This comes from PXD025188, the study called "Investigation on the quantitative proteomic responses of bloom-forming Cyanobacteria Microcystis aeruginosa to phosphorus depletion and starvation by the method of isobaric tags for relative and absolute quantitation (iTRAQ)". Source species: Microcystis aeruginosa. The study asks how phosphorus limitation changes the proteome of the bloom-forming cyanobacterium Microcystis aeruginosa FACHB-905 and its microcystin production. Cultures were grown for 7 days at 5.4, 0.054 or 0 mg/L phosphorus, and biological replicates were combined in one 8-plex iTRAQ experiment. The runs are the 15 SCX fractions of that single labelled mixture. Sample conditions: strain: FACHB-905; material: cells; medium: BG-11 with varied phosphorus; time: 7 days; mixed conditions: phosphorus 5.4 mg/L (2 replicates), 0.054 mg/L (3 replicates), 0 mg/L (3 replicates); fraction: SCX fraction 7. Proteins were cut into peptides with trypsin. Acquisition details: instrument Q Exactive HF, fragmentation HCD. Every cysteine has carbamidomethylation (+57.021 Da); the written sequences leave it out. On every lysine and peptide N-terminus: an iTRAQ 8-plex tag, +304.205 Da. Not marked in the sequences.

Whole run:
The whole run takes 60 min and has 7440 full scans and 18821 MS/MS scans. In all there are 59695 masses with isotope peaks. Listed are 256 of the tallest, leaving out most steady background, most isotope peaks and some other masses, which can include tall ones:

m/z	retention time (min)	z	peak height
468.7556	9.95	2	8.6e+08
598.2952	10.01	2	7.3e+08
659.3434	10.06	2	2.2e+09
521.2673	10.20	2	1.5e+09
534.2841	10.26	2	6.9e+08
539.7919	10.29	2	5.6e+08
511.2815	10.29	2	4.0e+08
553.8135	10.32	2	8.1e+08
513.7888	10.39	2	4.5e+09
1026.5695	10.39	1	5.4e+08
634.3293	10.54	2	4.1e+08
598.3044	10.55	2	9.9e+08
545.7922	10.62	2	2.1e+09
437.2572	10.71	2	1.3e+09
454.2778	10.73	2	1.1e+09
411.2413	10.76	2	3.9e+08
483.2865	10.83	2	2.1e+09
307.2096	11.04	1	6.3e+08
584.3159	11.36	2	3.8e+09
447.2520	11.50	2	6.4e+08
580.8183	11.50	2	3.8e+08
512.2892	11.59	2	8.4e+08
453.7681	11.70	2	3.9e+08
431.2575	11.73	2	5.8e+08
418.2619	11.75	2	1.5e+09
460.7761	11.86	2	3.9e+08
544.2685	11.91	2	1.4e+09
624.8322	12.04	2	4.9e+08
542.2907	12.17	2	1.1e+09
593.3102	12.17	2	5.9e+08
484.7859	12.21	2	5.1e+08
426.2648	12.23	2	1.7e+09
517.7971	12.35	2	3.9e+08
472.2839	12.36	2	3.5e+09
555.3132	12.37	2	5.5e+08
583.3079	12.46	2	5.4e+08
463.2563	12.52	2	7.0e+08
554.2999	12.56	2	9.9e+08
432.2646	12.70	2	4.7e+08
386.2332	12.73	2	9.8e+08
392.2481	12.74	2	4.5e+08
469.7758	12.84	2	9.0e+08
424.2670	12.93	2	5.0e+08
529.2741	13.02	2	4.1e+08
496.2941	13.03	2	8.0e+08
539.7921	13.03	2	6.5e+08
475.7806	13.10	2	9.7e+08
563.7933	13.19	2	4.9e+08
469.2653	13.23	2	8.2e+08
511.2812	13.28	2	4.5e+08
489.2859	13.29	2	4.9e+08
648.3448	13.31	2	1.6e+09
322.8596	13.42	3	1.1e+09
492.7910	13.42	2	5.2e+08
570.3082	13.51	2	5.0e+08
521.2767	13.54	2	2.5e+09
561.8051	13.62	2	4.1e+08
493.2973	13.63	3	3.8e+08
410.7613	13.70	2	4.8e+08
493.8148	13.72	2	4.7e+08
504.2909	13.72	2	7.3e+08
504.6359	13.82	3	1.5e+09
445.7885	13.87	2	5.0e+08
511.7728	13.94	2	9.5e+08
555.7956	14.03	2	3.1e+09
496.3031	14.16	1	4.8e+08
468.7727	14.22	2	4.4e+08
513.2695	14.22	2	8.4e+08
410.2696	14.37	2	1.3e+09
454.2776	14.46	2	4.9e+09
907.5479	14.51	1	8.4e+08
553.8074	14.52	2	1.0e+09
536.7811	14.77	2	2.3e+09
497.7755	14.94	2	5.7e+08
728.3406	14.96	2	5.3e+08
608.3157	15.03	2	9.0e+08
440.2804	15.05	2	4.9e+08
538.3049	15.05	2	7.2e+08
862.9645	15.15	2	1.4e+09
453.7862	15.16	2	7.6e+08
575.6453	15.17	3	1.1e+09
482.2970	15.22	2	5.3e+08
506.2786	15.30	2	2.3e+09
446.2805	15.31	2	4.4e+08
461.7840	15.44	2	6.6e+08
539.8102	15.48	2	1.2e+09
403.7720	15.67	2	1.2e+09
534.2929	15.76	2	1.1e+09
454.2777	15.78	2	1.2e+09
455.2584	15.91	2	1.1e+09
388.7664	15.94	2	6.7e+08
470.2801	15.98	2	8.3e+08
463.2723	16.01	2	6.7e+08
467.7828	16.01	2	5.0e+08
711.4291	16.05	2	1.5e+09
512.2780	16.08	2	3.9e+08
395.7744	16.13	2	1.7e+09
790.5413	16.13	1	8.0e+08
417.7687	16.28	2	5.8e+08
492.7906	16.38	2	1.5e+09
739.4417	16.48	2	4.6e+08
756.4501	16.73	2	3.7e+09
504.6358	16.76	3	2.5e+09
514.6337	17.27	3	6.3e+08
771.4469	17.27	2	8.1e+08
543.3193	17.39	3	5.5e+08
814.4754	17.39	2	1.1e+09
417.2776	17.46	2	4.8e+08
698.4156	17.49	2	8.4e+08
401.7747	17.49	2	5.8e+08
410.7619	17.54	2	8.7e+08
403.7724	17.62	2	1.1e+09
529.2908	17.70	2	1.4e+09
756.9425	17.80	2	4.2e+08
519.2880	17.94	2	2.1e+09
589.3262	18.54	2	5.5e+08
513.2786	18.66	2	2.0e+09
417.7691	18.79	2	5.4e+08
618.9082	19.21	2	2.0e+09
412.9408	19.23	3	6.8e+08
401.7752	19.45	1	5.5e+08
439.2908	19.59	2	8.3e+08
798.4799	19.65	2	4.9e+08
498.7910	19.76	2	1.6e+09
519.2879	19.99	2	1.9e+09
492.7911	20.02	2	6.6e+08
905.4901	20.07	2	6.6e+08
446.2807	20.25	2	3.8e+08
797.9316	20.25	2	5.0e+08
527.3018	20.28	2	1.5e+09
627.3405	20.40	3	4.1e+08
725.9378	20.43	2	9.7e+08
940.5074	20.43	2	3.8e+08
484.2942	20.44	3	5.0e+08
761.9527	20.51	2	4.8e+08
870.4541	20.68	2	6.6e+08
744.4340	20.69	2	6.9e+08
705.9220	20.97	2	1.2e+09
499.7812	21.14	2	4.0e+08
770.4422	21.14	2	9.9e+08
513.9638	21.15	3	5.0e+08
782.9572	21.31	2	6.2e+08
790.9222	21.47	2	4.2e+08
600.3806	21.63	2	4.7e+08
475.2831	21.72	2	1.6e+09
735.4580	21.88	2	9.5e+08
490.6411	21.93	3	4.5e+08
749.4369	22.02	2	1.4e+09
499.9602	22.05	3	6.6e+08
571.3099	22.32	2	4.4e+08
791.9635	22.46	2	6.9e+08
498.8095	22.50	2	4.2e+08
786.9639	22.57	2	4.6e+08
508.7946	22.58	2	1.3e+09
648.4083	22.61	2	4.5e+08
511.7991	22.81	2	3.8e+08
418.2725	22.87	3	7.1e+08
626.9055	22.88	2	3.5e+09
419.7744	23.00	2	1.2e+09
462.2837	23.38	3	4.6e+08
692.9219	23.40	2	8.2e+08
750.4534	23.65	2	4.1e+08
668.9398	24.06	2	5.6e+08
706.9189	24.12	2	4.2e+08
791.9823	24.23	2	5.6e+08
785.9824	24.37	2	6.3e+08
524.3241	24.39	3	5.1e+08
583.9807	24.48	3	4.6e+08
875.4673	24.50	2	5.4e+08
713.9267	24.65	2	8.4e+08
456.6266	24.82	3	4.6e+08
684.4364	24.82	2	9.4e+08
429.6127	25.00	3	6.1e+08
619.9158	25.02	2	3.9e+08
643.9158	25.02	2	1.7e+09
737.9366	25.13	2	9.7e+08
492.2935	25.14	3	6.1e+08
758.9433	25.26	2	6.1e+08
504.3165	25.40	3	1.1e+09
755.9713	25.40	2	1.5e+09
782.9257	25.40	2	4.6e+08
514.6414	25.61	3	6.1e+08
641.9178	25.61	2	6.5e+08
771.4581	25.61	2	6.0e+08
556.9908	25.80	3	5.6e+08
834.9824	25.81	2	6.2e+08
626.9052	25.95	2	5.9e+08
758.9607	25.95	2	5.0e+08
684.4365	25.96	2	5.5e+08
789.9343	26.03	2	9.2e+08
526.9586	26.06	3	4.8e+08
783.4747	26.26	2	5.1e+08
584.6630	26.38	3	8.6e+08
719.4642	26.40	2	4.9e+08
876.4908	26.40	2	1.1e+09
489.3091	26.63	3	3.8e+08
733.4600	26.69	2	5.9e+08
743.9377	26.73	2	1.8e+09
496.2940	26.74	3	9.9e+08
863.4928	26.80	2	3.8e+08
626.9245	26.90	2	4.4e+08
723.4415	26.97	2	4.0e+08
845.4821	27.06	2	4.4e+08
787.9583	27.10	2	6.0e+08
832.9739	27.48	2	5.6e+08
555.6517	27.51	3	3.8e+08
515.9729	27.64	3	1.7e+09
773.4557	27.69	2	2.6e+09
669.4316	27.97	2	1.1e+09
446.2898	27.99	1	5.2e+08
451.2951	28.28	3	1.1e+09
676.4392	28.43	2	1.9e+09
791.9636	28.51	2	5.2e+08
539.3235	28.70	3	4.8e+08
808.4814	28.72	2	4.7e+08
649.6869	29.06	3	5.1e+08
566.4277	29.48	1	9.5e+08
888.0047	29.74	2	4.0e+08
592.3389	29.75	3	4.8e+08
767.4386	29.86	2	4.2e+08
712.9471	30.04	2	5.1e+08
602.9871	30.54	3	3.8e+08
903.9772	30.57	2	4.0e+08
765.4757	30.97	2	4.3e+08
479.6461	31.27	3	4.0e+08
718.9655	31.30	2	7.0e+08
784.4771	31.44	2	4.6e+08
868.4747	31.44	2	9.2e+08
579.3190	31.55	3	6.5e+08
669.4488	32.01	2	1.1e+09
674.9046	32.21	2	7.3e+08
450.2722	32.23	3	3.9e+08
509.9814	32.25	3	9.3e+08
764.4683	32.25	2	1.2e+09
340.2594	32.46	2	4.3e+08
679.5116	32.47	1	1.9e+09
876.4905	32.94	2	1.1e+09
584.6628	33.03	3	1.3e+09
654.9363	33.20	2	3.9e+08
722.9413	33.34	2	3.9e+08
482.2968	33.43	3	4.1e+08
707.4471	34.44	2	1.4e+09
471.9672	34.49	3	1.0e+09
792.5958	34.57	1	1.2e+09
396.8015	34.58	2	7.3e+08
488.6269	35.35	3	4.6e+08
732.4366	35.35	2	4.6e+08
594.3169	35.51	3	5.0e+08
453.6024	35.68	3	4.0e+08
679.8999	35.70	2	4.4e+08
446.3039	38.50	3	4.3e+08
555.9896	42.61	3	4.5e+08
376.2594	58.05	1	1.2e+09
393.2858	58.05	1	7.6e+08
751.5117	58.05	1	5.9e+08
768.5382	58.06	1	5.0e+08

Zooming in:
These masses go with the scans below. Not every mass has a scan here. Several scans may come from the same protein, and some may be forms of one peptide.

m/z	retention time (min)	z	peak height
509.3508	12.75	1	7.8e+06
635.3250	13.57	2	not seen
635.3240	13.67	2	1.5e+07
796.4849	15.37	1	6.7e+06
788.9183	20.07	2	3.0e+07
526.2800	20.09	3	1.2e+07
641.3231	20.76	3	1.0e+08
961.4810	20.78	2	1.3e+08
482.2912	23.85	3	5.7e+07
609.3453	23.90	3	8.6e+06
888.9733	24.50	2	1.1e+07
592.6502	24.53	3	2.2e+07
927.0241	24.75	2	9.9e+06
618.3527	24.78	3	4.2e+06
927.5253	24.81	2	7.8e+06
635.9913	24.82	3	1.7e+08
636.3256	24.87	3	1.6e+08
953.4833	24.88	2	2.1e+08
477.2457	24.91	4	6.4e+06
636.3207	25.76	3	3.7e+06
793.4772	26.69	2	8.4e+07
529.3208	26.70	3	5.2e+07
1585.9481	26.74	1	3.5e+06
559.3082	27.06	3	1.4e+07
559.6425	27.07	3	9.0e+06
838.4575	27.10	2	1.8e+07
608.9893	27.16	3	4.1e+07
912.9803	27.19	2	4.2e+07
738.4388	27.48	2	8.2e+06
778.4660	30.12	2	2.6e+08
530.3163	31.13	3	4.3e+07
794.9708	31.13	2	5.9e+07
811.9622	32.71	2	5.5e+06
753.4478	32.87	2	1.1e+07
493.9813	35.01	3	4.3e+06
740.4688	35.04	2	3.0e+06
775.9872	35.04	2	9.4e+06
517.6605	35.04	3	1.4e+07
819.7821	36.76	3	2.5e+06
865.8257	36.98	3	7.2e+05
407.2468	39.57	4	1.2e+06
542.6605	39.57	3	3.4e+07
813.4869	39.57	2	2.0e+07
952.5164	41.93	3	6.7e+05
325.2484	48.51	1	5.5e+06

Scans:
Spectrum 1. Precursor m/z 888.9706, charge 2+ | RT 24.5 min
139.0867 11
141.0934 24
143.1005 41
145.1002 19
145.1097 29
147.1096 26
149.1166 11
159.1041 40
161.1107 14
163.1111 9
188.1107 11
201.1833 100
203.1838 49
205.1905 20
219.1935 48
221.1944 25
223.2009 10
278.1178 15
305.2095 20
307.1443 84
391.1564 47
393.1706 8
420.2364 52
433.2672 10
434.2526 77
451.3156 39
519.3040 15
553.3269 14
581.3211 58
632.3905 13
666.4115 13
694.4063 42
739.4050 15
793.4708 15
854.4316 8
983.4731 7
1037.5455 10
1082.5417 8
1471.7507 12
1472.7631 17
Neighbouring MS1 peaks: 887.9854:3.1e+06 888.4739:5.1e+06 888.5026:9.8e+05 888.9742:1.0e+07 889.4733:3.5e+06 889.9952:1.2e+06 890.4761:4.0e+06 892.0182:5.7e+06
Peak assignments: y1+ +K 451.32, y3+ +CQ 739.41, y4+ +D 854.43, y5+ +E 983.47, y6+ +V 1082.54, b1+ +E 434.25, b2+ +F 581.32, b3+ +I 694.41, b4+ +V 793.47, b6+ +ED 1037.55, a2+ 553.33, a3+ 666.41, intact tag 305.21
ID: EFIVEDCQK via the M+1 peak (firm)
From: Iron-sulfur cluster carrier protein (MAE_24150, B0JH85)

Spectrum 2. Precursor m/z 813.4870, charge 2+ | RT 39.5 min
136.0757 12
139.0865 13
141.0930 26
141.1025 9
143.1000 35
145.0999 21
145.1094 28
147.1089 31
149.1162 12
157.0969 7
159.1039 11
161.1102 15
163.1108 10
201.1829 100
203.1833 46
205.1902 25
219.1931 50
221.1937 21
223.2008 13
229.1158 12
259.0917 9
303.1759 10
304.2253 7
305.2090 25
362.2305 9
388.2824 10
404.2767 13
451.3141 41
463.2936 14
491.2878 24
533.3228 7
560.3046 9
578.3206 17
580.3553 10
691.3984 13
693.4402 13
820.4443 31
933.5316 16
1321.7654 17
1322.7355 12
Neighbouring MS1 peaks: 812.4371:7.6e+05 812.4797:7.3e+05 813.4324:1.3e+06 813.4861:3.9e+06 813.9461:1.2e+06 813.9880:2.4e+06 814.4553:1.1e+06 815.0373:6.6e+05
Peak assignments: y1+ +K 451.31, y2+ +E 580.36, y3+ +L 693.44, b1+ +W 491.29, b2+ +S 578.32, b3+ +L 691.40, b4+ +E 820.44, b5+ +I 933.53, b2-H2O+ 560.30, a1+ 463.29, intact tag 305.21
ID: WSLEILEK (firm)
From: 1,4-dihydroxy-2-naphthoyl-CoA synthase (menB, B0JUG0)

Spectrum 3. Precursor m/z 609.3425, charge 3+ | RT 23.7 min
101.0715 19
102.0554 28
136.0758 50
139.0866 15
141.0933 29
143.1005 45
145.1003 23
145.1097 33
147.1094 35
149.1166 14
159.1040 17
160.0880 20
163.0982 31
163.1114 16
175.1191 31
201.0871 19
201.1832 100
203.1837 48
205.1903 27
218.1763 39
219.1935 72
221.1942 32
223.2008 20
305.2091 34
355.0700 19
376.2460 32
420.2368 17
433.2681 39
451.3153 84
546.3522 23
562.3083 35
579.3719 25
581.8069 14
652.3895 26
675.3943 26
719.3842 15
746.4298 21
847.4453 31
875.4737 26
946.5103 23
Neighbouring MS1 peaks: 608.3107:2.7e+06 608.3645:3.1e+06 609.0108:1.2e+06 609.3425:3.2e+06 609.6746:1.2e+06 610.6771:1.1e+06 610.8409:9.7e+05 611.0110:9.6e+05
Peak assignments: y1+ +K 451.32, y3+ +GA 579.37, b1+ +A 376.25, b4+ +LDD 719.38, b5+ +Q 847.45, immonium Q 101.07, immonium E 102.06, intact tag 305.21
ID: ALDDQLESAGAK (good)
From: VWFA domain-containing protein (MAE_06250, B0JPD6)

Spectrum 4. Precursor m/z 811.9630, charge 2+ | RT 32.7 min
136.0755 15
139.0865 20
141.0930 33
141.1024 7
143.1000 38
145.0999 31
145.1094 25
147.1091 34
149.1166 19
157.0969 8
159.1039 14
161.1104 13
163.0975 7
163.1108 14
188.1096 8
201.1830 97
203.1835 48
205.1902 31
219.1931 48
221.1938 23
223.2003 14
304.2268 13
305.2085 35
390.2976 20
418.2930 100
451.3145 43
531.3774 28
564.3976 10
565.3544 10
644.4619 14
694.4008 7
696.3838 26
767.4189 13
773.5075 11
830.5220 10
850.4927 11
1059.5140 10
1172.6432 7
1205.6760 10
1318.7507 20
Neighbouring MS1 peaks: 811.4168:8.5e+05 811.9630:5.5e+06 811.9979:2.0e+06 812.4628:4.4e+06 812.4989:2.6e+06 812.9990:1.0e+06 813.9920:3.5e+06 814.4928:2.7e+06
Peak assignments: none made
ID: unknown

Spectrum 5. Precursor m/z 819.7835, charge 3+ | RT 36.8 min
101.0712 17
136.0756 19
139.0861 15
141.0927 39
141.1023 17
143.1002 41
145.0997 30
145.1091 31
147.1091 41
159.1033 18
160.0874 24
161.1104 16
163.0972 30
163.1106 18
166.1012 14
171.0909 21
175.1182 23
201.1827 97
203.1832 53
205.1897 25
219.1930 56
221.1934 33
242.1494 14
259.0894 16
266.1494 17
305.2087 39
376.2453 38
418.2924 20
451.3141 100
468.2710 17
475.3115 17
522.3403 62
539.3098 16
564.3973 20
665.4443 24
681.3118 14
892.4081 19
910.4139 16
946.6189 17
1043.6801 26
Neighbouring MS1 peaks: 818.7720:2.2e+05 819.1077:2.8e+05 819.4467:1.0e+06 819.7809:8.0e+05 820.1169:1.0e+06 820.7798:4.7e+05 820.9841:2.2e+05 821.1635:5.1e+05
Peak assignments: y1+ +K 451.31, y2+ +I 564.40, y3+ +T 665.44, y6+ +PAL 946.62, y7++ +P 522.34, b4+ 681.31, b7+ +AGT 910.41, b7-H2O+ 892.41, int. PPA 266.15, immonium Q 101.07, intact tag 305.21
ID: M[+15.9949]GGDAGTLQFDPPALTIK via the M+1 peak (good)
From: Plastocyanin (petE, B0JHN7)

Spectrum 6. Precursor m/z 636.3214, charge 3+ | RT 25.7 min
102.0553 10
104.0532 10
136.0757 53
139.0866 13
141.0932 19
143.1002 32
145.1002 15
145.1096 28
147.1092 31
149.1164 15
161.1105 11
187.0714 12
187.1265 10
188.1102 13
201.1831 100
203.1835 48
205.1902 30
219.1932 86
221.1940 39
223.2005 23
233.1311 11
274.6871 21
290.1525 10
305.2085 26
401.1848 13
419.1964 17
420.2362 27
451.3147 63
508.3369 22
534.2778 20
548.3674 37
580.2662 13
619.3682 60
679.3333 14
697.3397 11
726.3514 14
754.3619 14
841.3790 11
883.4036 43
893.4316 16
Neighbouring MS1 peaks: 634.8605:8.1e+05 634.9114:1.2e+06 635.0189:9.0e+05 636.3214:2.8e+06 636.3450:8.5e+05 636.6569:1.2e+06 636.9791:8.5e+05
Peak assignments: y1+ +K 451.31, y2+ +P 548.37, y2++ 274.69, b1+ +N[+0.9840] 420.24, b2+ +C 580.27, b3+ +V 679.33, b5+ +VD 893.43, immonium M 104.05, immonium Y 136.08, intact tag 305.21
ID: N[+0.9840]CVVDMGYDPK (firm)
From: Water-soluble carotenoid protein (MAE_18910, B0JWN3)

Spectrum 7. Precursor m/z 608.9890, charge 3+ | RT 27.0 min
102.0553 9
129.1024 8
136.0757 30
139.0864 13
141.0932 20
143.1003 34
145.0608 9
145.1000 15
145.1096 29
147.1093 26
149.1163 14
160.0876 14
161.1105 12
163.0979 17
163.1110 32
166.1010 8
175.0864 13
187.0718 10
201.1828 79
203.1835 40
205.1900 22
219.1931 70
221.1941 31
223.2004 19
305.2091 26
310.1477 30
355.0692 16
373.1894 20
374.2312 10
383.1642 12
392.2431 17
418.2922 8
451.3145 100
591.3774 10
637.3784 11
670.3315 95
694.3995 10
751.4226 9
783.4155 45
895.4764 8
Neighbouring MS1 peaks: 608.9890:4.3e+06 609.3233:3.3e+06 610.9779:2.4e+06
Peak assignments: y1+ +K 451.31, y3+ +GE 637.38, y4+ +G 694.40, y5+ +G 751.42, y7+ +GS 895.48, b1+ +S 392.24, b3+ +YD 670.33, b4+ +L 783.42, immonium E 102.06, immonium Y 136.08, intact tag 305.21
ID: SYDLFGSGGGEK (firm)
From: Iron-sulfur cluster carrier protein (MAE_24150, B0JH85)

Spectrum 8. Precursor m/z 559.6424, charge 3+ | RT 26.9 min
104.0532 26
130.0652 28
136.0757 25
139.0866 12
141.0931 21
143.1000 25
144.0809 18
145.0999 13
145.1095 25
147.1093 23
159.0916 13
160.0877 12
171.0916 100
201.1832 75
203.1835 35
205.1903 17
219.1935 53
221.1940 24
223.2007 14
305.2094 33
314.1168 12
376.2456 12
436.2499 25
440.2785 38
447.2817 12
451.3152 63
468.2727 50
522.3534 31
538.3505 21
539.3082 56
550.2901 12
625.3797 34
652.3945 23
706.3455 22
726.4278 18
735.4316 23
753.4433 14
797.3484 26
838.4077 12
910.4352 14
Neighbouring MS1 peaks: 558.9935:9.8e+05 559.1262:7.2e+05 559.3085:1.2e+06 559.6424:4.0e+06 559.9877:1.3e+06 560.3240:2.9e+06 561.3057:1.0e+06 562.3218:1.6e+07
Peak assignments: y1+ +K 451.32, y2+ +A 522.35, y5++ +ILM 440.28, b1+ +M 436.25, b2+ +N 550.29, b4+ +SC 797.35, b5+ +I 910.44, immonium M 104.05, intact tag 305.21
ID: MNSCILMAK via the M+1 peak (firm)
From: Single-stranded DNA-binding protein (MAE_37950, B0JPP3)

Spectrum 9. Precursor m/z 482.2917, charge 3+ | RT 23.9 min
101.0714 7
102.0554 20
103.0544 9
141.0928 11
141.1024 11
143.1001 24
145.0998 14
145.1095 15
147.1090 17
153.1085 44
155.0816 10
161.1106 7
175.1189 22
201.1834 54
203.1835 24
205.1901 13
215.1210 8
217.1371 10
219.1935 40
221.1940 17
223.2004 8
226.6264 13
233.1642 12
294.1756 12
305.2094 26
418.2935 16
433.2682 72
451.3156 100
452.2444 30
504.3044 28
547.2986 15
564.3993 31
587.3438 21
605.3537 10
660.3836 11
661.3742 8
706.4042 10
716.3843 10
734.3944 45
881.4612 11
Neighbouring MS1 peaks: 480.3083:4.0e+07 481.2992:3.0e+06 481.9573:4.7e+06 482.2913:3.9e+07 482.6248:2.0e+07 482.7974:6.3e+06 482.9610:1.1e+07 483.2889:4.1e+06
Peak assignments: y1+ +K 451.32, y2+ +L 564.40, b1+ +Q 433.27, b2+ +A 504.30, b3+ +T 605.35, b4+ +E 734.39, b5+ +F 881.46, b3-H2O+ 587.34, b4-H2O+ 716.38, a4+ 706.40, immonium Q 101.07, immonium E 102.06, intact tag 305.21
ID: QATEFLK (firm)
From: VWFA domain-containing protein (MAE_06250, B0JPD6)

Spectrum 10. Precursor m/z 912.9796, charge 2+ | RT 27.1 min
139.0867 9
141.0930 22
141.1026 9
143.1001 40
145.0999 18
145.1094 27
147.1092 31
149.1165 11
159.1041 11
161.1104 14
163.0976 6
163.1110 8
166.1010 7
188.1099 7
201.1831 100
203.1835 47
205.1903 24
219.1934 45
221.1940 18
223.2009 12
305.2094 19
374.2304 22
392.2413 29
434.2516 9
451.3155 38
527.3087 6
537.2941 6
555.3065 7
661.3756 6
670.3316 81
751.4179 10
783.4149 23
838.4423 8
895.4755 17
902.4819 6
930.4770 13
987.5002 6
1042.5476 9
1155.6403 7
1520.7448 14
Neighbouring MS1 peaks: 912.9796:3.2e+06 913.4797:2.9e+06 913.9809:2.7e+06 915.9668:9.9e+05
The same neutral mass as scan 7, at another charge and at about the same time. Recurring here: that scan's b1+, b3+, b4+, y1+, y5+ and y7+.
Peak assignments: y1+ +K 451.32, y5+ 751.42, y6+ +S 838.44, y7+ +G 895.48, y8+ +F 1042.55, y9+ +L 1155.64, b1+ +S 392.24, b2+ +Y 555.31, b3+ +D 670.33, b4+ +L 783.41, b5+ +F 930.48, b6+ +G 987.50, b2-H2O+ 537.29, a2+ 527.31, a5+ 902.48, intact tag 305.21
ID: SYDLFGSGGGEK (firm)
From: Iron-sulfur cluster carrier protein (MAE_24150, B0JH85)

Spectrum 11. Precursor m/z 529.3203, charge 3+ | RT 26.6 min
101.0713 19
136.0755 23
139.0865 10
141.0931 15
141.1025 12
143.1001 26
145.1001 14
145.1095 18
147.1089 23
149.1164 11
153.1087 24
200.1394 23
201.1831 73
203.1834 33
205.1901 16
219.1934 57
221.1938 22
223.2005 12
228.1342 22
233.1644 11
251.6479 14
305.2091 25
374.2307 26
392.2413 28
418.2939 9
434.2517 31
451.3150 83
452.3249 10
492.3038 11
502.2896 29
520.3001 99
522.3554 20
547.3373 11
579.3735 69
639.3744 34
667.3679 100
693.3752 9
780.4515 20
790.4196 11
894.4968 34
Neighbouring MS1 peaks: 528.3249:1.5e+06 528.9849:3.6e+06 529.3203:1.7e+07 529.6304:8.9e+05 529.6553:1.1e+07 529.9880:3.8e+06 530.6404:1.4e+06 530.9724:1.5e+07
Peak assignments: y1+ +K 451.32, y2+ +A 522.36, y3+ +G 579.37, b1+ +S 392.24, b2+ +Q 520.30, b3+ +F 667.37, b4+ +I 780.45, b5+ +N 894.50, b2-H2O+ 502.29, a2+ 492.30, a3+ 639.37, int. IN-CO 200.14, int. IN 228.13, immonium Q 101.07, intact tag 305.21
ID: SQFINIGAK (firm)
From: Rubredoxin (MAE_33070, B0JLV5)

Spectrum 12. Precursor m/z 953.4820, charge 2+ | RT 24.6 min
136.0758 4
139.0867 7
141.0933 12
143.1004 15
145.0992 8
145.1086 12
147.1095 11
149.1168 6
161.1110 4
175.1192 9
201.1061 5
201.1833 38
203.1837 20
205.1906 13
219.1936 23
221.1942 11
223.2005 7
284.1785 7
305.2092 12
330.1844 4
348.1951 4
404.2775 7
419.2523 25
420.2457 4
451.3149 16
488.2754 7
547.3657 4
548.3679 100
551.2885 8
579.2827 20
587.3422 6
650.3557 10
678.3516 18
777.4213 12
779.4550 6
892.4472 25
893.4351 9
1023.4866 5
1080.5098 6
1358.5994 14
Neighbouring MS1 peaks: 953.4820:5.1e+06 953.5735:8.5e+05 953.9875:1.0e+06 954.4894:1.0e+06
Compared with scan 6, the neutral mass is about 0.99 Da lighter. The peaks in common include scan 6's y1+ and y2+. Moved by the same mass: that scan's b1+ to 419.25, b2+ to 579.28, b3+ to 678.35, b5+ to 892.45.
Peak assignments: y1+ +K 451.31, y2+ +P 548.37, b1+ +N 419.25, b2+ +C 579.28, b3+ +V 678.35, b4+ +V 777.42, b5+ +D 892.45, b6+ +M 1023.49, b7+ +G 1080.51, b9+ +YD 1358.60, a2+ 551.29, a3+ 650.36, immonium Y 136.08, intact tag 305.21
ID: NCVVDMGYDPK (firm)
From: Water-soluble carotenoid protein (MAE_18910, B0JWN3)

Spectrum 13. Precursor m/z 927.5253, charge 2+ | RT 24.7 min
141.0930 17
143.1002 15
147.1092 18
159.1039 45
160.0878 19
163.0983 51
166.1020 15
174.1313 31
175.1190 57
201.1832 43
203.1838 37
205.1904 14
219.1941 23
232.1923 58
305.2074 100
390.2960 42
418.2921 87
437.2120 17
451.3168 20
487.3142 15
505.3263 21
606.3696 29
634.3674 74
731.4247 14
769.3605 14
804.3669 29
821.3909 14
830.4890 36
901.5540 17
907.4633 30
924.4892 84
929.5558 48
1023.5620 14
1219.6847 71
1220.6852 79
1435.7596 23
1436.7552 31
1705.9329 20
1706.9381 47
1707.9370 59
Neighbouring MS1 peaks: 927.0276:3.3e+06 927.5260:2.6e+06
Peak assignments: y1+ +R 175.12, y8+ 924.49, y9+ +V 1023.56, y11+ +PV 1219.68, y13+ +SE 1435.76, b1+ +I 418.29, b2+ +S 505.33, b3+ +E 634.37, b4+ +P 731.42, b5+ +V 830.49, b6+ +V 929.56, y8-NH3+ 907.46, b2-H2O+ 487.31, a1+ 390.30, a3+ 606.37, int. PPQN 437.21, y11+ 13C 1220.69, y13+ 13C 1436.76
ID: ISEPVVPPQNIAER via the M+1 peak (firm)
From: Water-soluble carotenoid protein (MAE_18910, B0JWN3)

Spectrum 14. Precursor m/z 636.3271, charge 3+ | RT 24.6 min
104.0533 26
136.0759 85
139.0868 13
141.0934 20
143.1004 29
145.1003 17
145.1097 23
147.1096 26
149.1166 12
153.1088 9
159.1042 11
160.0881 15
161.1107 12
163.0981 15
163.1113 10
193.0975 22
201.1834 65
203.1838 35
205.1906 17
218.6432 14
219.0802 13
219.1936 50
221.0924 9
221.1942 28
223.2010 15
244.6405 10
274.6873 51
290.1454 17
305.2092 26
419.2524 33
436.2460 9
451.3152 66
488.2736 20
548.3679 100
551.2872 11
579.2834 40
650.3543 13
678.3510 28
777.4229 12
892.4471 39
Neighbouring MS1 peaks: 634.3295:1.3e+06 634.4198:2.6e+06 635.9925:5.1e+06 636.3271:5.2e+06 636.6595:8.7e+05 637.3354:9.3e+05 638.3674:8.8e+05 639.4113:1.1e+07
Peak assignments: y1+ +K 451.32, y2+ +P 548.37, y2++ 274.69, b1+ +N 419.25, b2+ +C 579.28, b3+ +V 678.35, b4+ +V 777.42, b5+ +D 892.45, a2+ 551.29, a3+ 650.35, int. GY-CO 193.10, int. GY 221.09, immonium M 104.05, immonium Y 136.08, intact tag 305.21
ID: NCVVDMGYDPK via the M+1 peak (firm)
From: Water-soluble carotenoid protein (MAE_18910, B0JWN3)

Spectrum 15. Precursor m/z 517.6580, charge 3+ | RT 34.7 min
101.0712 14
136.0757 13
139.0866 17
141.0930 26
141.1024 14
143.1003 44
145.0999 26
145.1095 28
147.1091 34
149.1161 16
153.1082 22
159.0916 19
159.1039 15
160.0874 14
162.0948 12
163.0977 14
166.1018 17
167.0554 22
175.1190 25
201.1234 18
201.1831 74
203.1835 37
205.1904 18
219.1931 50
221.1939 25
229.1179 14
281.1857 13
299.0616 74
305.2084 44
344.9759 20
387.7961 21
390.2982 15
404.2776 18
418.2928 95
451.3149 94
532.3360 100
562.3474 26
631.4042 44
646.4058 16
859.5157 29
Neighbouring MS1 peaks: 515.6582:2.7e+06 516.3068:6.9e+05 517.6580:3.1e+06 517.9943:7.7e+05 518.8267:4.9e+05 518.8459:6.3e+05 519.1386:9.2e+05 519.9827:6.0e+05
Peak assignments: y1+ +K 451.31, b1+ +L 418.29, b2+ +N 532.34, b3+ +V 631.40, b5+ +LD 859.52, y2-NH3+ 562.35, a1+ 390.30, immonium Q 101.07, intact tag 305.21
ID: LNVLDLQK (firm)
From: 1,4-dihydroxy-2-naphthoyl-CoA synthase (menB, B0JUG0)

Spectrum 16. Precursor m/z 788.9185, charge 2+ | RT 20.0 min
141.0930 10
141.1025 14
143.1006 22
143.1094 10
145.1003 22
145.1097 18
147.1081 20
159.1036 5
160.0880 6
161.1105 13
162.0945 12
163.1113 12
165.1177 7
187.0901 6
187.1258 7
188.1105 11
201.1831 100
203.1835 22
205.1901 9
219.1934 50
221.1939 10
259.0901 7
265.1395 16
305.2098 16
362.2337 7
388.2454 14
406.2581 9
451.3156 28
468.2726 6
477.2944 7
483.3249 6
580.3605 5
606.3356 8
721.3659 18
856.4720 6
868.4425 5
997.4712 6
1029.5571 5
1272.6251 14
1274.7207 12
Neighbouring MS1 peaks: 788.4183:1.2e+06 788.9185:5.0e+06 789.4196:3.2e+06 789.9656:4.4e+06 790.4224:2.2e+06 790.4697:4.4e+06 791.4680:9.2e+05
Peak assignments: y1+ +K 451.32, y2+ +E 580.36, y4+ +FE 856.47, b1+ +T 406.26, b2+ +A 477.29, b3+ +E 606.34, b4+ +D 721.37, b6+ +FE 997.47, intact tag 305.21
ID: TAEDFEEK (firm)
From: Small ribosomal subunit protein uS14 (rpsN, B0JYC2)

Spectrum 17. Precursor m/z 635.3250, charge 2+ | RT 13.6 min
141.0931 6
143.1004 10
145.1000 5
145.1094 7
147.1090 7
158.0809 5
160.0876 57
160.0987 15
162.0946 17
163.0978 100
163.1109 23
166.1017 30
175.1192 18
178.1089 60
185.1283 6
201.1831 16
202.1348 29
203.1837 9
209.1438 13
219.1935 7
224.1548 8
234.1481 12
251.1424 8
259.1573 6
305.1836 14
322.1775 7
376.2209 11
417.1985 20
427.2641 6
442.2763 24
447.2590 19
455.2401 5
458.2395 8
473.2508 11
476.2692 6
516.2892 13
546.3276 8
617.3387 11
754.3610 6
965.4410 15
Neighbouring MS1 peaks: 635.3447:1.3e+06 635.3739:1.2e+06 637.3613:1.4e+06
Peak assignments: y1+ +R 175.12, y4+ +QVN 516.29, b2+ +GN 476.27, b4+ +YD 754.36
ID: GNYDQVNR (good)
From: Threonine synthase (MAE_17060, B0JVJ4)

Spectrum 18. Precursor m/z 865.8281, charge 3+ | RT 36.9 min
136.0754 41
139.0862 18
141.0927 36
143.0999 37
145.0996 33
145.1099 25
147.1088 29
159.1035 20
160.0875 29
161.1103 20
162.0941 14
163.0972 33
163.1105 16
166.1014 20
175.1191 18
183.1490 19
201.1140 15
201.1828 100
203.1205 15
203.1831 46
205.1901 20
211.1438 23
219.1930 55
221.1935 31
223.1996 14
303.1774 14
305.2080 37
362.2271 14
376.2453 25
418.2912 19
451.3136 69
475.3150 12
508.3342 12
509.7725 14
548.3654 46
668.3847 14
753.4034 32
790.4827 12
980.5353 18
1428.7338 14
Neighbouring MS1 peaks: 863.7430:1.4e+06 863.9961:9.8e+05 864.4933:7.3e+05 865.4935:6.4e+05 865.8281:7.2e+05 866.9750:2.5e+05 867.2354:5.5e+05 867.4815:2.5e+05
Peak assignments: y1+ +K 451.31, y2+ +P 548.37, y4+ +IE 790.48, immonium Y 136.08
ID: TQEAVQGYIGEPLLIEPK via the M+2 peak (speculative); or EAKSTLNQVSEVRGVDVR (speculative)
From: Threonine synthase (MAE_17060, B0JVJ4), if the peptide is right

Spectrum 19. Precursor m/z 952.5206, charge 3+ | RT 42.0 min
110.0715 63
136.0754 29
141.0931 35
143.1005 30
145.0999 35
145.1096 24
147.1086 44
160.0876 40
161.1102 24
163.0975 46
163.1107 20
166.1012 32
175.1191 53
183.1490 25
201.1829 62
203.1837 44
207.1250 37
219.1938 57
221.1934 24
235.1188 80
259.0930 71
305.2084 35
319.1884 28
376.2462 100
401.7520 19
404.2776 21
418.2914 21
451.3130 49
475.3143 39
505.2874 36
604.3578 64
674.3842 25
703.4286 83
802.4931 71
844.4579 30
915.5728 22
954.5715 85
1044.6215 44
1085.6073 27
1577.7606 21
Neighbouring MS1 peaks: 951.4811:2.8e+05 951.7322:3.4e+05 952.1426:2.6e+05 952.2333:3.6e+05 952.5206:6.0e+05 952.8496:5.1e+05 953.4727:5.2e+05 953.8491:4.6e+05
Peak assignments: y1+ +R 175.12, y8+ 954.57, y9+ +M 1085.61, y13+ 1577.76, b1+ +A 376.25, b2+ +E 505.29, b3+ +V 604.36, b4+ +V 703.43, b5+ +V 802.49, b6+ +I 915.57, b7+ +E 1044.62, b10-H2O++ 674.38, immonium H 110.07, intact tag 305.21
ID: AEVVVIEPHSFEEMPQVIQTLR (good)
From: Cell division protein SepF (ycf50, B0JHK1)

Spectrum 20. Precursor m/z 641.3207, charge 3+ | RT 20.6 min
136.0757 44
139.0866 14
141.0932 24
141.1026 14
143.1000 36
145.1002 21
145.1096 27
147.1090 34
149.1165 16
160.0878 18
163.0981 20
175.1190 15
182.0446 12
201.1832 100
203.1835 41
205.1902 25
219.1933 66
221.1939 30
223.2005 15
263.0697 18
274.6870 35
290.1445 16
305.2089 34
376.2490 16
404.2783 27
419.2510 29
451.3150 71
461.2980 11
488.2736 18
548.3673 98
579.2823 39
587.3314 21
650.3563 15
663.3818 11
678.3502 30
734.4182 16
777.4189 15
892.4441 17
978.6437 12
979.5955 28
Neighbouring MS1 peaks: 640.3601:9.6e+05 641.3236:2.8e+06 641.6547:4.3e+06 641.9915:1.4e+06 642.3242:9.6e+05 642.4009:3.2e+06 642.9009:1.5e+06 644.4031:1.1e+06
Relative to scan 12, this peptide measures about 15.99 Da heavier. The peaks in common include scan 12's b1+, b2+, b3+, b4+, b5+, y1+ and y2+.
Peak assignments: y1+ +K 451.32, y2+ +P 548.37, y2++ 274.69, b1+ +N 419.25, b2+ +C 579.28, b3+ +V 678.35, b4+ +V 777.42, b5+ +D 892.44, a3+ 650.36, immonium Y 136.08, intact tag 305.21
ID: NCVVDM[+15.9949]GYDPK (firm)
From: Water-soluble carotenoid protein (MAE_18910, B0JWN3)

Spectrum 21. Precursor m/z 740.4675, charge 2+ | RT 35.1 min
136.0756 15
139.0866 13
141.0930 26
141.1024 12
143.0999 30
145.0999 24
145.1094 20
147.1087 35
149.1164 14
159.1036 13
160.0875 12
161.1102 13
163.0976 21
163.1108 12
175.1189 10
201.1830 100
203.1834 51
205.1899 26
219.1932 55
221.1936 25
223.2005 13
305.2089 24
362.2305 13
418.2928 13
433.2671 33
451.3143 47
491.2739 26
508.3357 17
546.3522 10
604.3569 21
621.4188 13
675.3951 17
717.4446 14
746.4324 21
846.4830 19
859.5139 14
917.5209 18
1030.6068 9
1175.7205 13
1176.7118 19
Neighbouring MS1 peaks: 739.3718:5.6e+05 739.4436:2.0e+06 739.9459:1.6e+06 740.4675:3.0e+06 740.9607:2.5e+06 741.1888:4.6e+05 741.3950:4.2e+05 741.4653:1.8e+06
Peak assignments: y1+ +K 451.31, y2+ +G 508.34, y3+ +L 621.42, b1+ +Q 433.27, b2+ +L 546.35, b3+ +E 675.40, b4+ +A 746.43, b5+ +I 859.51, intact tag 305.21
ID: QLEAILGK (firm)
From: Glycolate oxidase subunit (glcD, B0JY44)

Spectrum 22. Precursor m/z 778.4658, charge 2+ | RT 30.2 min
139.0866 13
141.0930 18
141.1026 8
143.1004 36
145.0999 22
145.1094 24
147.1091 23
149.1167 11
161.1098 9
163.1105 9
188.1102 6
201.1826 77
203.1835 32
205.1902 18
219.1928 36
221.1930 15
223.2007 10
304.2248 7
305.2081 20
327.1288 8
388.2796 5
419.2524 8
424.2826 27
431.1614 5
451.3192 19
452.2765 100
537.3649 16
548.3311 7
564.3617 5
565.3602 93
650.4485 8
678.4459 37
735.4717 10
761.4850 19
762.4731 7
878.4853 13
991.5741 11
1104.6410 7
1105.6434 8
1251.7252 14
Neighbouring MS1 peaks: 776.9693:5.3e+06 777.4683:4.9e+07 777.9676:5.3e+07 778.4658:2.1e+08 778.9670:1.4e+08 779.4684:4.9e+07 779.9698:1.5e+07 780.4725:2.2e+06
Peak assignments: y1+ +K 451.32, y5+ 878.49, y7+ +LL 1104.64, b1+ +F 452.28, b2+ +L 565.36, b3+ +L 678.45, b6+ +TPD 991.57, y2-NH3+ 548.33, b4-H2O+ 761.49, a1+ 424.28, a2+ 537.36, a3+ 650.45, int. PDN 327.13, y7+ 13C 1105.64
ID: FLLTPDNK (tentative)
From: Water-soluble carotenoid protein (MAE_18910, B0JWN3), if the peptide is right

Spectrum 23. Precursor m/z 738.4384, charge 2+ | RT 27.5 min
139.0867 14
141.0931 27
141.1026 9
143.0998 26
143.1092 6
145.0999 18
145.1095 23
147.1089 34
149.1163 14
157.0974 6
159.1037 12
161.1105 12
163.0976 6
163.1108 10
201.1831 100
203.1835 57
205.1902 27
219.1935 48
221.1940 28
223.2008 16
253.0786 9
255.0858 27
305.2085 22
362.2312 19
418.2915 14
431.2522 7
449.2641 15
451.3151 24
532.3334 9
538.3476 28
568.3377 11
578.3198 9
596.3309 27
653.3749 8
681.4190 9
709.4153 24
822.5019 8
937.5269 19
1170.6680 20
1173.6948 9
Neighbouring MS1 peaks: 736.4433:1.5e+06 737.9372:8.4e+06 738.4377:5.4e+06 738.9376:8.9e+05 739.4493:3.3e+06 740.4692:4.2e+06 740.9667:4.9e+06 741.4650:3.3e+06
Peak assignments: y1+ +K 451.32, y2+ +S 538.35, y3+ +D 653.37, b1+ +G 362.23, b2+ +S 449.26, b3+ +F 596.33, b4+ +L 709.42, b5+ +L 822.50, b6+ +D 937.53, b2-H2O+ 431.25, b3-H2O+ 578.32, a3+ 568.34, a4+ 681.42, intact tag 305.21
ID: GSFLLDSK via the M+1 peak (firm)
From: Uncharacterized protein (MAE_47320, B0JUV6)

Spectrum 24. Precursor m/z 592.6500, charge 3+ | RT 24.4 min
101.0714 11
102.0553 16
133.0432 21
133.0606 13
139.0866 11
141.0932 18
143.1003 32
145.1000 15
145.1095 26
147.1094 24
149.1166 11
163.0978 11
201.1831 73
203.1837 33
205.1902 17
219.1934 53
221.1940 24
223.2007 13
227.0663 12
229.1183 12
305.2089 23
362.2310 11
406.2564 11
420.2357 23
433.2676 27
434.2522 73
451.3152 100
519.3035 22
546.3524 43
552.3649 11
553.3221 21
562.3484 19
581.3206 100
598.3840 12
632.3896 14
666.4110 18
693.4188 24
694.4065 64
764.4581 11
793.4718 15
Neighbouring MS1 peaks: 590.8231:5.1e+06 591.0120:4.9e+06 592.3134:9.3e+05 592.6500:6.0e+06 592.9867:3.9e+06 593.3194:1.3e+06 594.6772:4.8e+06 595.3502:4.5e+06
Peak assignments: y1+ +K 451.32, b1+ +E 434.25, b2+ +F 581.32, b3+ +I 694.41, b4+ +V 793.47, y2-NH3+ 562.35, a1+ 406.26, a2+ 553.32, a3+ 666.41, immonium Q 101.07, immonium E 102.06, immonium C(cam) 133.04, intact tag 305.21
ID: EFIVEDCQK (fair)
From: Iron-sulfur cluster carrier protein (MAE_24150, B0JH85), if the peptide is right

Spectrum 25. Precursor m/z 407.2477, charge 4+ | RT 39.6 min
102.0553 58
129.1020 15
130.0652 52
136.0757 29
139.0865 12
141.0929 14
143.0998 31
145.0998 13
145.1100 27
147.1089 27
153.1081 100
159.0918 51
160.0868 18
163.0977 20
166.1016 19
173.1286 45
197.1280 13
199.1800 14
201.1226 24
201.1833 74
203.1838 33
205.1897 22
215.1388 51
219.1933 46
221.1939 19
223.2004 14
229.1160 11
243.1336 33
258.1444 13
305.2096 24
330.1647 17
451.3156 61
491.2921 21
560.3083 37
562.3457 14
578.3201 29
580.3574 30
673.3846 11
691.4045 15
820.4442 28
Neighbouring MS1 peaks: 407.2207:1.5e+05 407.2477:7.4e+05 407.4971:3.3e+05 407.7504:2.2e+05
Same neutral mass as scan 2, at another charge and at about the same time. Recurring here: that scan's b1+, b2+, b3+, b4+, y1+ and y2+.
Peak assignments: y1+ +K 451.32, y2+ +E 580.36, b1+ +W 491.29, b2+ +S 578.32, b3+ +L 691.40, b4+ +E 820.44, y2-H2O+ 562.35, b2-H2O+ 560.31, int. SLE 330.16, immonium E 102.06, immonium W 159.09, intact tag 305.21
ID: WSLEILEK (firm)
From: 1,4-dihydroxy-2-naphthoyl-CoA synthase (menB, B0JUG0)

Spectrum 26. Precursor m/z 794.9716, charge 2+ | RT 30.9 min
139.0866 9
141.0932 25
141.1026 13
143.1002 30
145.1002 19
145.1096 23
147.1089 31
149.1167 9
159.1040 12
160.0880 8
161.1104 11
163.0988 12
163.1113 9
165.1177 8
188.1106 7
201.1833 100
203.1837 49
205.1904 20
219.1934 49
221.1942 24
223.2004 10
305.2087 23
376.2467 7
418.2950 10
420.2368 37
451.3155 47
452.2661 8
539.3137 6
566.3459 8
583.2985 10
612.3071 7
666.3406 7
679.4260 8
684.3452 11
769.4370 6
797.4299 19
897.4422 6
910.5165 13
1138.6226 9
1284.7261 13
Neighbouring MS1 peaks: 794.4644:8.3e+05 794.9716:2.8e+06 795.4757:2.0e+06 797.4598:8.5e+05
Peak assignments: y1+ +K 451.32, y2+ +D 566.35, y3+ +I 679.43, b1+ +D 420.24, b2+ +Y 583.30, b3+ +T 684.35, b4+ +L 797.43, b5+ +I 910.52, b7+ +ID 1138.62, b3-H2O+ 666.34, a4+ 769.44, intact tag 305.21
ID: DYTLIIDK (firm)
From: VWFA domain-containing protein (MAE_06250, B0JPD6)

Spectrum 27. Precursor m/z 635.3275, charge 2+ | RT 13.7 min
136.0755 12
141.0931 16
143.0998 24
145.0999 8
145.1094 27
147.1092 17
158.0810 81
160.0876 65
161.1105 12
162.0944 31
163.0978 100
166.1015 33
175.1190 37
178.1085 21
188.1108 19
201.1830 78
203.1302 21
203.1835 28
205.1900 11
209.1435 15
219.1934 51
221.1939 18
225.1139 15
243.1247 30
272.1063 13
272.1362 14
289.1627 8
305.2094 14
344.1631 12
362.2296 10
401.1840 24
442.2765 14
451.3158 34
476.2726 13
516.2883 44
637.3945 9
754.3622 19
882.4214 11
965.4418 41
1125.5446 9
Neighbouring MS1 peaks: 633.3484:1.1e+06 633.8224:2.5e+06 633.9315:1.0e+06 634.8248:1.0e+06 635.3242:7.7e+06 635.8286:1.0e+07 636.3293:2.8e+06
The same precursor as scan 17 and at about the same time. Shared peaks include scan 17's b2+, b4+, y1+ and y4+.
Peak assignments: y1+ +R 175.12, y2+ +N 289.16, y4+ +QV 516.29, b1+ +G 362.23, b2+ +N 476.27, b4+ +YD 754.36, b5+ +Q 882.42, y2-NH3+ 272.14, immonium Y 136.08, intact tag 305.21
ID: GNYDQVNR (firm)
From: Threonine synthase (MAE_17060, B0JVJ4)

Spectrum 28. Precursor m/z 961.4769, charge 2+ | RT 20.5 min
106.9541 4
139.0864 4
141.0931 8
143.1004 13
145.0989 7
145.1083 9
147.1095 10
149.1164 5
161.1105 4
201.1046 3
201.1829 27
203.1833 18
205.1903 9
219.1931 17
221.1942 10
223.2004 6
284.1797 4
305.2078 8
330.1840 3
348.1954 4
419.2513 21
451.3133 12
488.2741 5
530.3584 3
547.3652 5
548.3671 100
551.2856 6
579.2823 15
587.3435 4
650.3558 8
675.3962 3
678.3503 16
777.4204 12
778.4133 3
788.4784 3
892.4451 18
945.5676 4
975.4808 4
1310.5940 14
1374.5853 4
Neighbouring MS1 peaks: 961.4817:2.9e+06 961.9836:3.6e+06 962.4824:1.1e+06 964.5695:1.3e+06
The same neutral mass as scan 20, in a different charge state and at about the same time. Shared peaks include scan 20's b1+, b2+, b3+, b4+, b5+, y1+ and y2+.
Peak assignments: y1+ +K 451.31, y2+ +P 548.37, b1+ +N 419.25, b2+ +C 579.28, b3+ +V 678.35, b4+ +V 777.42, b5+ +D 892.45, b9+ 1374.59, y2-H2O+ 530.36, b6-CH4SO+ 975.48, b9-CH4SO+ 1310.59, a2+ 551.29, a3+ 650.36, intact tag 305.21
ID: NCVVDM[+15.9949]GYDPK (firm)
From: Water-soluble carotenoid protein (MAE_18910, B0JWN3)

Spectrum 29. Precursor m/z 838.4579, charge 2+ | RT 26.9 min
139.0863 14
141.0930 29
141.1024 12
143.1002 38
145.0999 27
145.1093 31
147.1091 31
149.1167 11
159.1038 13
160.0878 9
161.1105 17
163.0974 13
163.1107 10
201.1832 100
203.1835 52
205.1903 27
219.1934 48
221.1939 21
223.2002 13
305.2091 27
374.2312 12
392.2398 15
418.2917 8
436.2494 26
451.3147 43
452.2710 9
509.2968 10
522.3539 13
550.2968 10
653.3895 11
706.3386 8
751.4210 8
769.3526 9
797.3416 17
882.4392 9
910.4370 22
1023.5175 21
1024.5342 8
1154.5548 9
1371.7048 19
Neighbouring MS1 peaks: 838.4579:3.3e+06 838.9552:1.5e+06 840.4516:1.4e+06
Peak assignments: y1+ +K 451.31, y2+ +A 522.35, y3+ +M 653.39, b1+ +M 436.25, b2+ +N 550.30, b5+ +SCI 910.44, b6+ +L 1023.52, b7+ +M 1154.55, a5+ 882.44, intact tag 305.21
ID: MNSCILMAK (firm)
From: Single-stranded DNA-binding protein (MAE_37950, B0JPP3)

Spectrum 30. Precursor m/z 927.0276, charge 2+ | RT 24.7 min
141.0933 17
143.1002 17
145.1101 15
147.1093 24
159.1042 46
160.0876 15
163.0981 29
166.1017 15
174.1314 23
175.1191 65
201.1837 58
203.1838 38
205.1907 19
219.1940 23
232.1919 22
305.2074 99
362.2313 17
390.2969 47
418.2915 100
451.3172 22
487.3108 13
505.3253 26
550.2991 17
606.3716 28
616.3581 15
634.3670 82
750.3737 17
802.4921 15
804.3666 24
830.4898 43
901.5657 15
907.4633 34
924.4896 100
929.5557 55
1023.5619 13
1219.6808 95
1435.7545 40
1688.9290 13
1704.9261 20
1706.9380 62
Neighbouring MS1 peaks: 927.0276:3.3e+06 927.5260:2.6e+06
Peak assignments: y1+ +R 175.12, y8+ 924.49, y9+ +V 1023.56, y11+ +PV 1219.68, y13+ +SE 1435.75, b1+ +I 418.29, b2+ +S 505.33, b3+ +E 634.37, b5+ +PV 830.49, b6+ +V 929.56, y8-NH3+ 907.46, b2-H2O+ 487.31, b3-H2O+ 616.36, a1+ 390.30, a3+ 606.37, a5+ 802.49, a6+ 901.57, int. PPQNI 550.30
ID: ISEPVVPPQNIAER (good)
From: Water-soluble carotenoid protein (MAE_18910, B0JWN3)

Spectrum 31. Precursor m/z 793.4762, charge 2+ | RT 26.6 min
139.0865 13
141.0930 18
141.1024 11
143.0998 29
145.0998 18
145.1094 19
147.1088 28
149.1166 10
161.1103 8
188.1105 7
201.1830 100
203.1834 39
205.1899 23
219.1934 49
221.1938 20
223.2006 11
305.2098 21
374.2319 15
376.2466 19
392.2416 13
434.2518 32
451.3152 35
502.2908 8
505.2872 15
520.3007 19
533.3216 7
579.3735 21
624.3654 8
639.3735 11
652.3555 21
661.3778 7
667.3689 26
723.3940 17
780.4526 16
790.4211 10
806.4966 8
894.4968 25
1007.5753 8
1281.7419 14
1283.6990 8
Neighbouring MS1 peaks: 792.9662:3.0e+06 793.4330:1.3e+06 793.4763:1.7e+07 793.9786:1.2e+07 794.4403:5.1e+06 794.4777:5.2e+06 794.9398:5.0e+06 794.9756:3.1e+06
Same neutral mass as scan 11, in a different charge state and at about the same time. Recurring here: that scan's b1+, b2+, b3+, b4+, b5+, y1+ and y3+.
Peak assignments: y1+ +K 451.32, y3+ +GA 579.37, y5+ +NI 806.50, b1+ +S 392.24, b2+ +Q 520.30, b3+ +F 667.37, b4+ +I 780.45, b5+ +N 894.50, b6+ +I 1007.58, b2-H2O+ 502.29, a3+ 639.37, intact tag 305.21
ID: SQFINIGAK (firm)
From: Rubredoxin (MAE_33070, B0JLV5)

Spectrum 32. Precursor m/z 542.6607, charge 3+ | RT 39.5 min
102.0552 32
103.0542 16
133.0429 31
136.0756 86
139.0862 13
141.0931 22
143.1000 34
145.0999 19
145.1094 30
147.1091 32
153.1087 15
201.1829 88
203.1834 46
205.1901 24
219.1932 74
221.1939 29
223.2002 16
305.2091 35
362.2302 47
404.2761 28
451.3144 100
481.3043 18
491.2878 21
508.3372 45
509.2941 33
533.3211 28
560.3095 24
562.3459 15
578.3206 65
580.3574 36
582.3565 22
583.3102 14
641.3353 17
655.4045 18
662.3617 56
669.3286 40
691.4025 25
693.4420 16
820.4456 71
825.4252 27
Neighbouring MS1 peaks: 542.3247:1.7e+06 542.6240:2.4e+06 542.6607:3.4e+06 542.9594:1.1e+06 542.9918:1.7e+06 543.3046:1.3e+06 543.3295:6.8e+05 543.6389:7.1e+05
Same neutral mass as scan 2, at another charge and at about the same time. Recurring here: that scan's b1+, b2+, b3+, b4+, y1+, y2+ and y3+.
Peak assignments: y1+ +K 451.31, y2+ +E 580.36, y3+ +L 693.44, b1+ +W 491.29, b2+ +S 578.32, b3+ +L 691.40, b4+ +E 820.45, y2-H2O+ 562.35, b2-H2O+ 560.31, immonium E 102.06, intact tag 305.21
ID: WSLEILEK (firm)
From: 1,4-dihydroxy-2-naphthoyl-CoA synthase (menB, B0JUG0)

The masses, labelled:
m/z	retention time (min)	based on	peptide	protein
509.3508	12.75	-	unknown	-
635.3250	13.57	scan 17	GNYDQVNR	Threonine synthase (B0JVJ4)
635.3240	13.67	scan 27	GNYDQVNR	Threonine synthase (B0JVJ4)
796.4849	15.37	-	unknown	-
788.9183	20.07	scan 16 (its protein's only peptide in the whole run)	TAEDFEEK	rpsN (rests on one peptide)
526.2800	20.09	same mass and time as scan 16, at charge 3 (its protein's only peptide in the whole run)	TAEDFEEK	rpsN (rests on one peptide)
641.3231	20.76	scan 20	NCVVDM[+15.9949]GYDPK	Water-soluble carotenoid protein (B0JWN3)
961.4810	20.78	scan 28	NCVVDM[+15.9949]GYDPK	Water-soluble carotenoid protein (B0JWN3)
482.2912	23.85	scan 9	QATEFLK	VWFA domain-containing protein (B0JPD6)
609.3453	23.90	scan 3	ALDDQLESAGAK	VWFA domain-containing protein (B0JPD6)
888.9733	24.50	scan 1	EFIVEDCQK via the M+1 peak	Iron-sulfur cluster carrier protein (B0JH85)
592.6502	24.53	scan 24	EFIVEDCQK (uncertain)	Iron-sulfur cluster carrier protein (B0JH85), if the peptide is right
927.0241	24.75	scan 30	ISEPVVPPQNIAER	Water-soluble carotenoid protein (B0JWN3)
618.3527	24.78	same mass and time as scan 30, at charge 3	ISEPVVPPQNIAER	Water-soluble carotenoid protein (B0JWN3)
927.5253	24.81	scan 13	ISEPVVPPQNIAER via the M+1 peak	Water-soluble carotenoid protein (B0JWN3)
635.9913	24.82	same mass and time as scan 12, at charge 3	NCVVDMGYDPK	Water-soluble carotenoid protein (B0JWN3)
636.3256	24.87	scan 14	NCVVDMGYDPK via the M+1 peak	Water-soluble carotenoid protein (B0JWN3)
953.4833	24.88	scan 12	NCVVDMGYDPK	Water-soluble carotenoid protein (B0JWN3)
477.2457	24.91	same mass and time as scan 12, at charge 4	NCVVDMGYDPK	Water-soluble carotenoid protein (B0JWN3)
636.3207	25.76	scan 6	N[+0.9840]CVVDMGYDPK	Water-soluble carotenoid protein (B0JWN3)
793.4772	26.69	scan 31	SQFINIGAK	Rubredoxin (B0JLV5)
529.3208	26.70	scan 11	SQFINIGAK	Rubredoxin (B0JLV5)
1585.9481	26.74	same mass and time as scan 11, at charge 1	SQFINIGAK	Rubredoxin (B0JLV5)
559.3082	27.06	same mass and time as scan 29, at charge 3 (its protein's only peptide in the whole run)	MNSCILMAK	Single-stranded DNA-binding protein (B0JPP3) (rests on one peptide)
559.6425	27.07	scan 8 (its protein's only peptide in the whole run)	MNSCILMAK via the M+1 peak	Single-stranded DNA-binding protein (B0JPP3) (rests on one peptide)
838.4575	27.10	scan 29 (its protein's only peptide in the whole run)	MNSCILMAK	Single-stranded DNA-binding protein (B0JPP3) (rests on one peptide)
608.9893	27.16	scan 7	SYDLFGSGGGEK	Iron-sulfur cluster carrier protein (B0JH85)
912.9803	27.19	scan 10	SYDLFGSGGGEK	Iron-sulfur cluster carrier protein (B0JH85)
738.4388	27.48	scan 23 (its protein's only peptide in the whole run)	GSFLLDSK via the M+1 peak	Uncharacterized protein (B0JUV6) (rests on one peptide)
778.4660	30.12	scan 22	FLLTPDNK (uncertain)	Water-soluble carotenoid protein (B0JWN3), if the peptide is right
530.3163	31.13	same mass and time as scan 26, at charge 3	DYTLIIDK	VWFA domain-containing protein (B0JPD6)
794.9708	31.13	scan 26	DYTLIIDK	VWFA domain-containing protein (B0JPD6)
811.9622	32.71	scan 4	unknown	-
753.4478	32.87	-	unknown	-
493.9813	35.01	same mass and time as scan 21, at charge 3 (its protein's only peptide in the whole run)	QLEAILGK	glcD (rests on one peptide)
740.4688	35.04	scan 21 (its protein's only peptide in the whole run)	QLEAILGK	glcD (rests on one peptide)
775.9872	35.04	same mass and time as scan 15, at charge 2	LNVLDLQK	menB
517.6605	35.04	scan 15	LNVLDLQK	menB
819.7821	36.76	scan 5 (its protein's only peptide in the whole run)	M[+15.9949]GGDAGTLQFDPPALTIK via the M+1 peak	petE (rests on one peptide)
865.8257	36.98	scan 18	TQEAVQGYIGEPLLIEPK via the M+2 peak (only a guess)	Threonine synthase (B0JVJ4), if the peptide is right
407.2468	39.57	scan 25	WSLEILEK	menB
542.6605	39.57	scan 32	WSLEILEK	menB
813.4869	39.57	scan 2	WSLEILEK	menB
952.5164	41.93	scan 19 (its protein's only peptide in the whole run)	AEVVVIEPHSFEEMPQVIQTLR	ycf50 (rests on one peptide)
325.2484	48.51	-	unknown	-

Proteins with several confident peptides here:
- Scans 1, 7 and 10: 2 peptides of Iron-sulfur cluster carrier protein (MAE_24150, B0JH85). These scans cover residues 55-63 and 283-294 of its 353 residues. Scan 24 may belong here too.
- Scans 2, 15, 25 and 32: 2 peptides of 1,4-dihydroxy-2-naphthoyl-CoA synthase (menB, B0JUG0). These scans cover residues 98-105 and 209-216 of its 277 residues.
- Scans 3, 9 and 26: 3 peptides of VWFA domain-containing protein (MAE_06250, B0JPD6). These scans cover residues 6-13 and 156-174 of its 201 residues.
- Scans 6, 12, 13, 14, 20, 28 and 30: 2 peptides of Water-soluble carotenoid protein (MAE_18910, B0JWN3). These scans cover residues 156-166 and 174-187 of its 320 residues. Scan 22 may belong here too.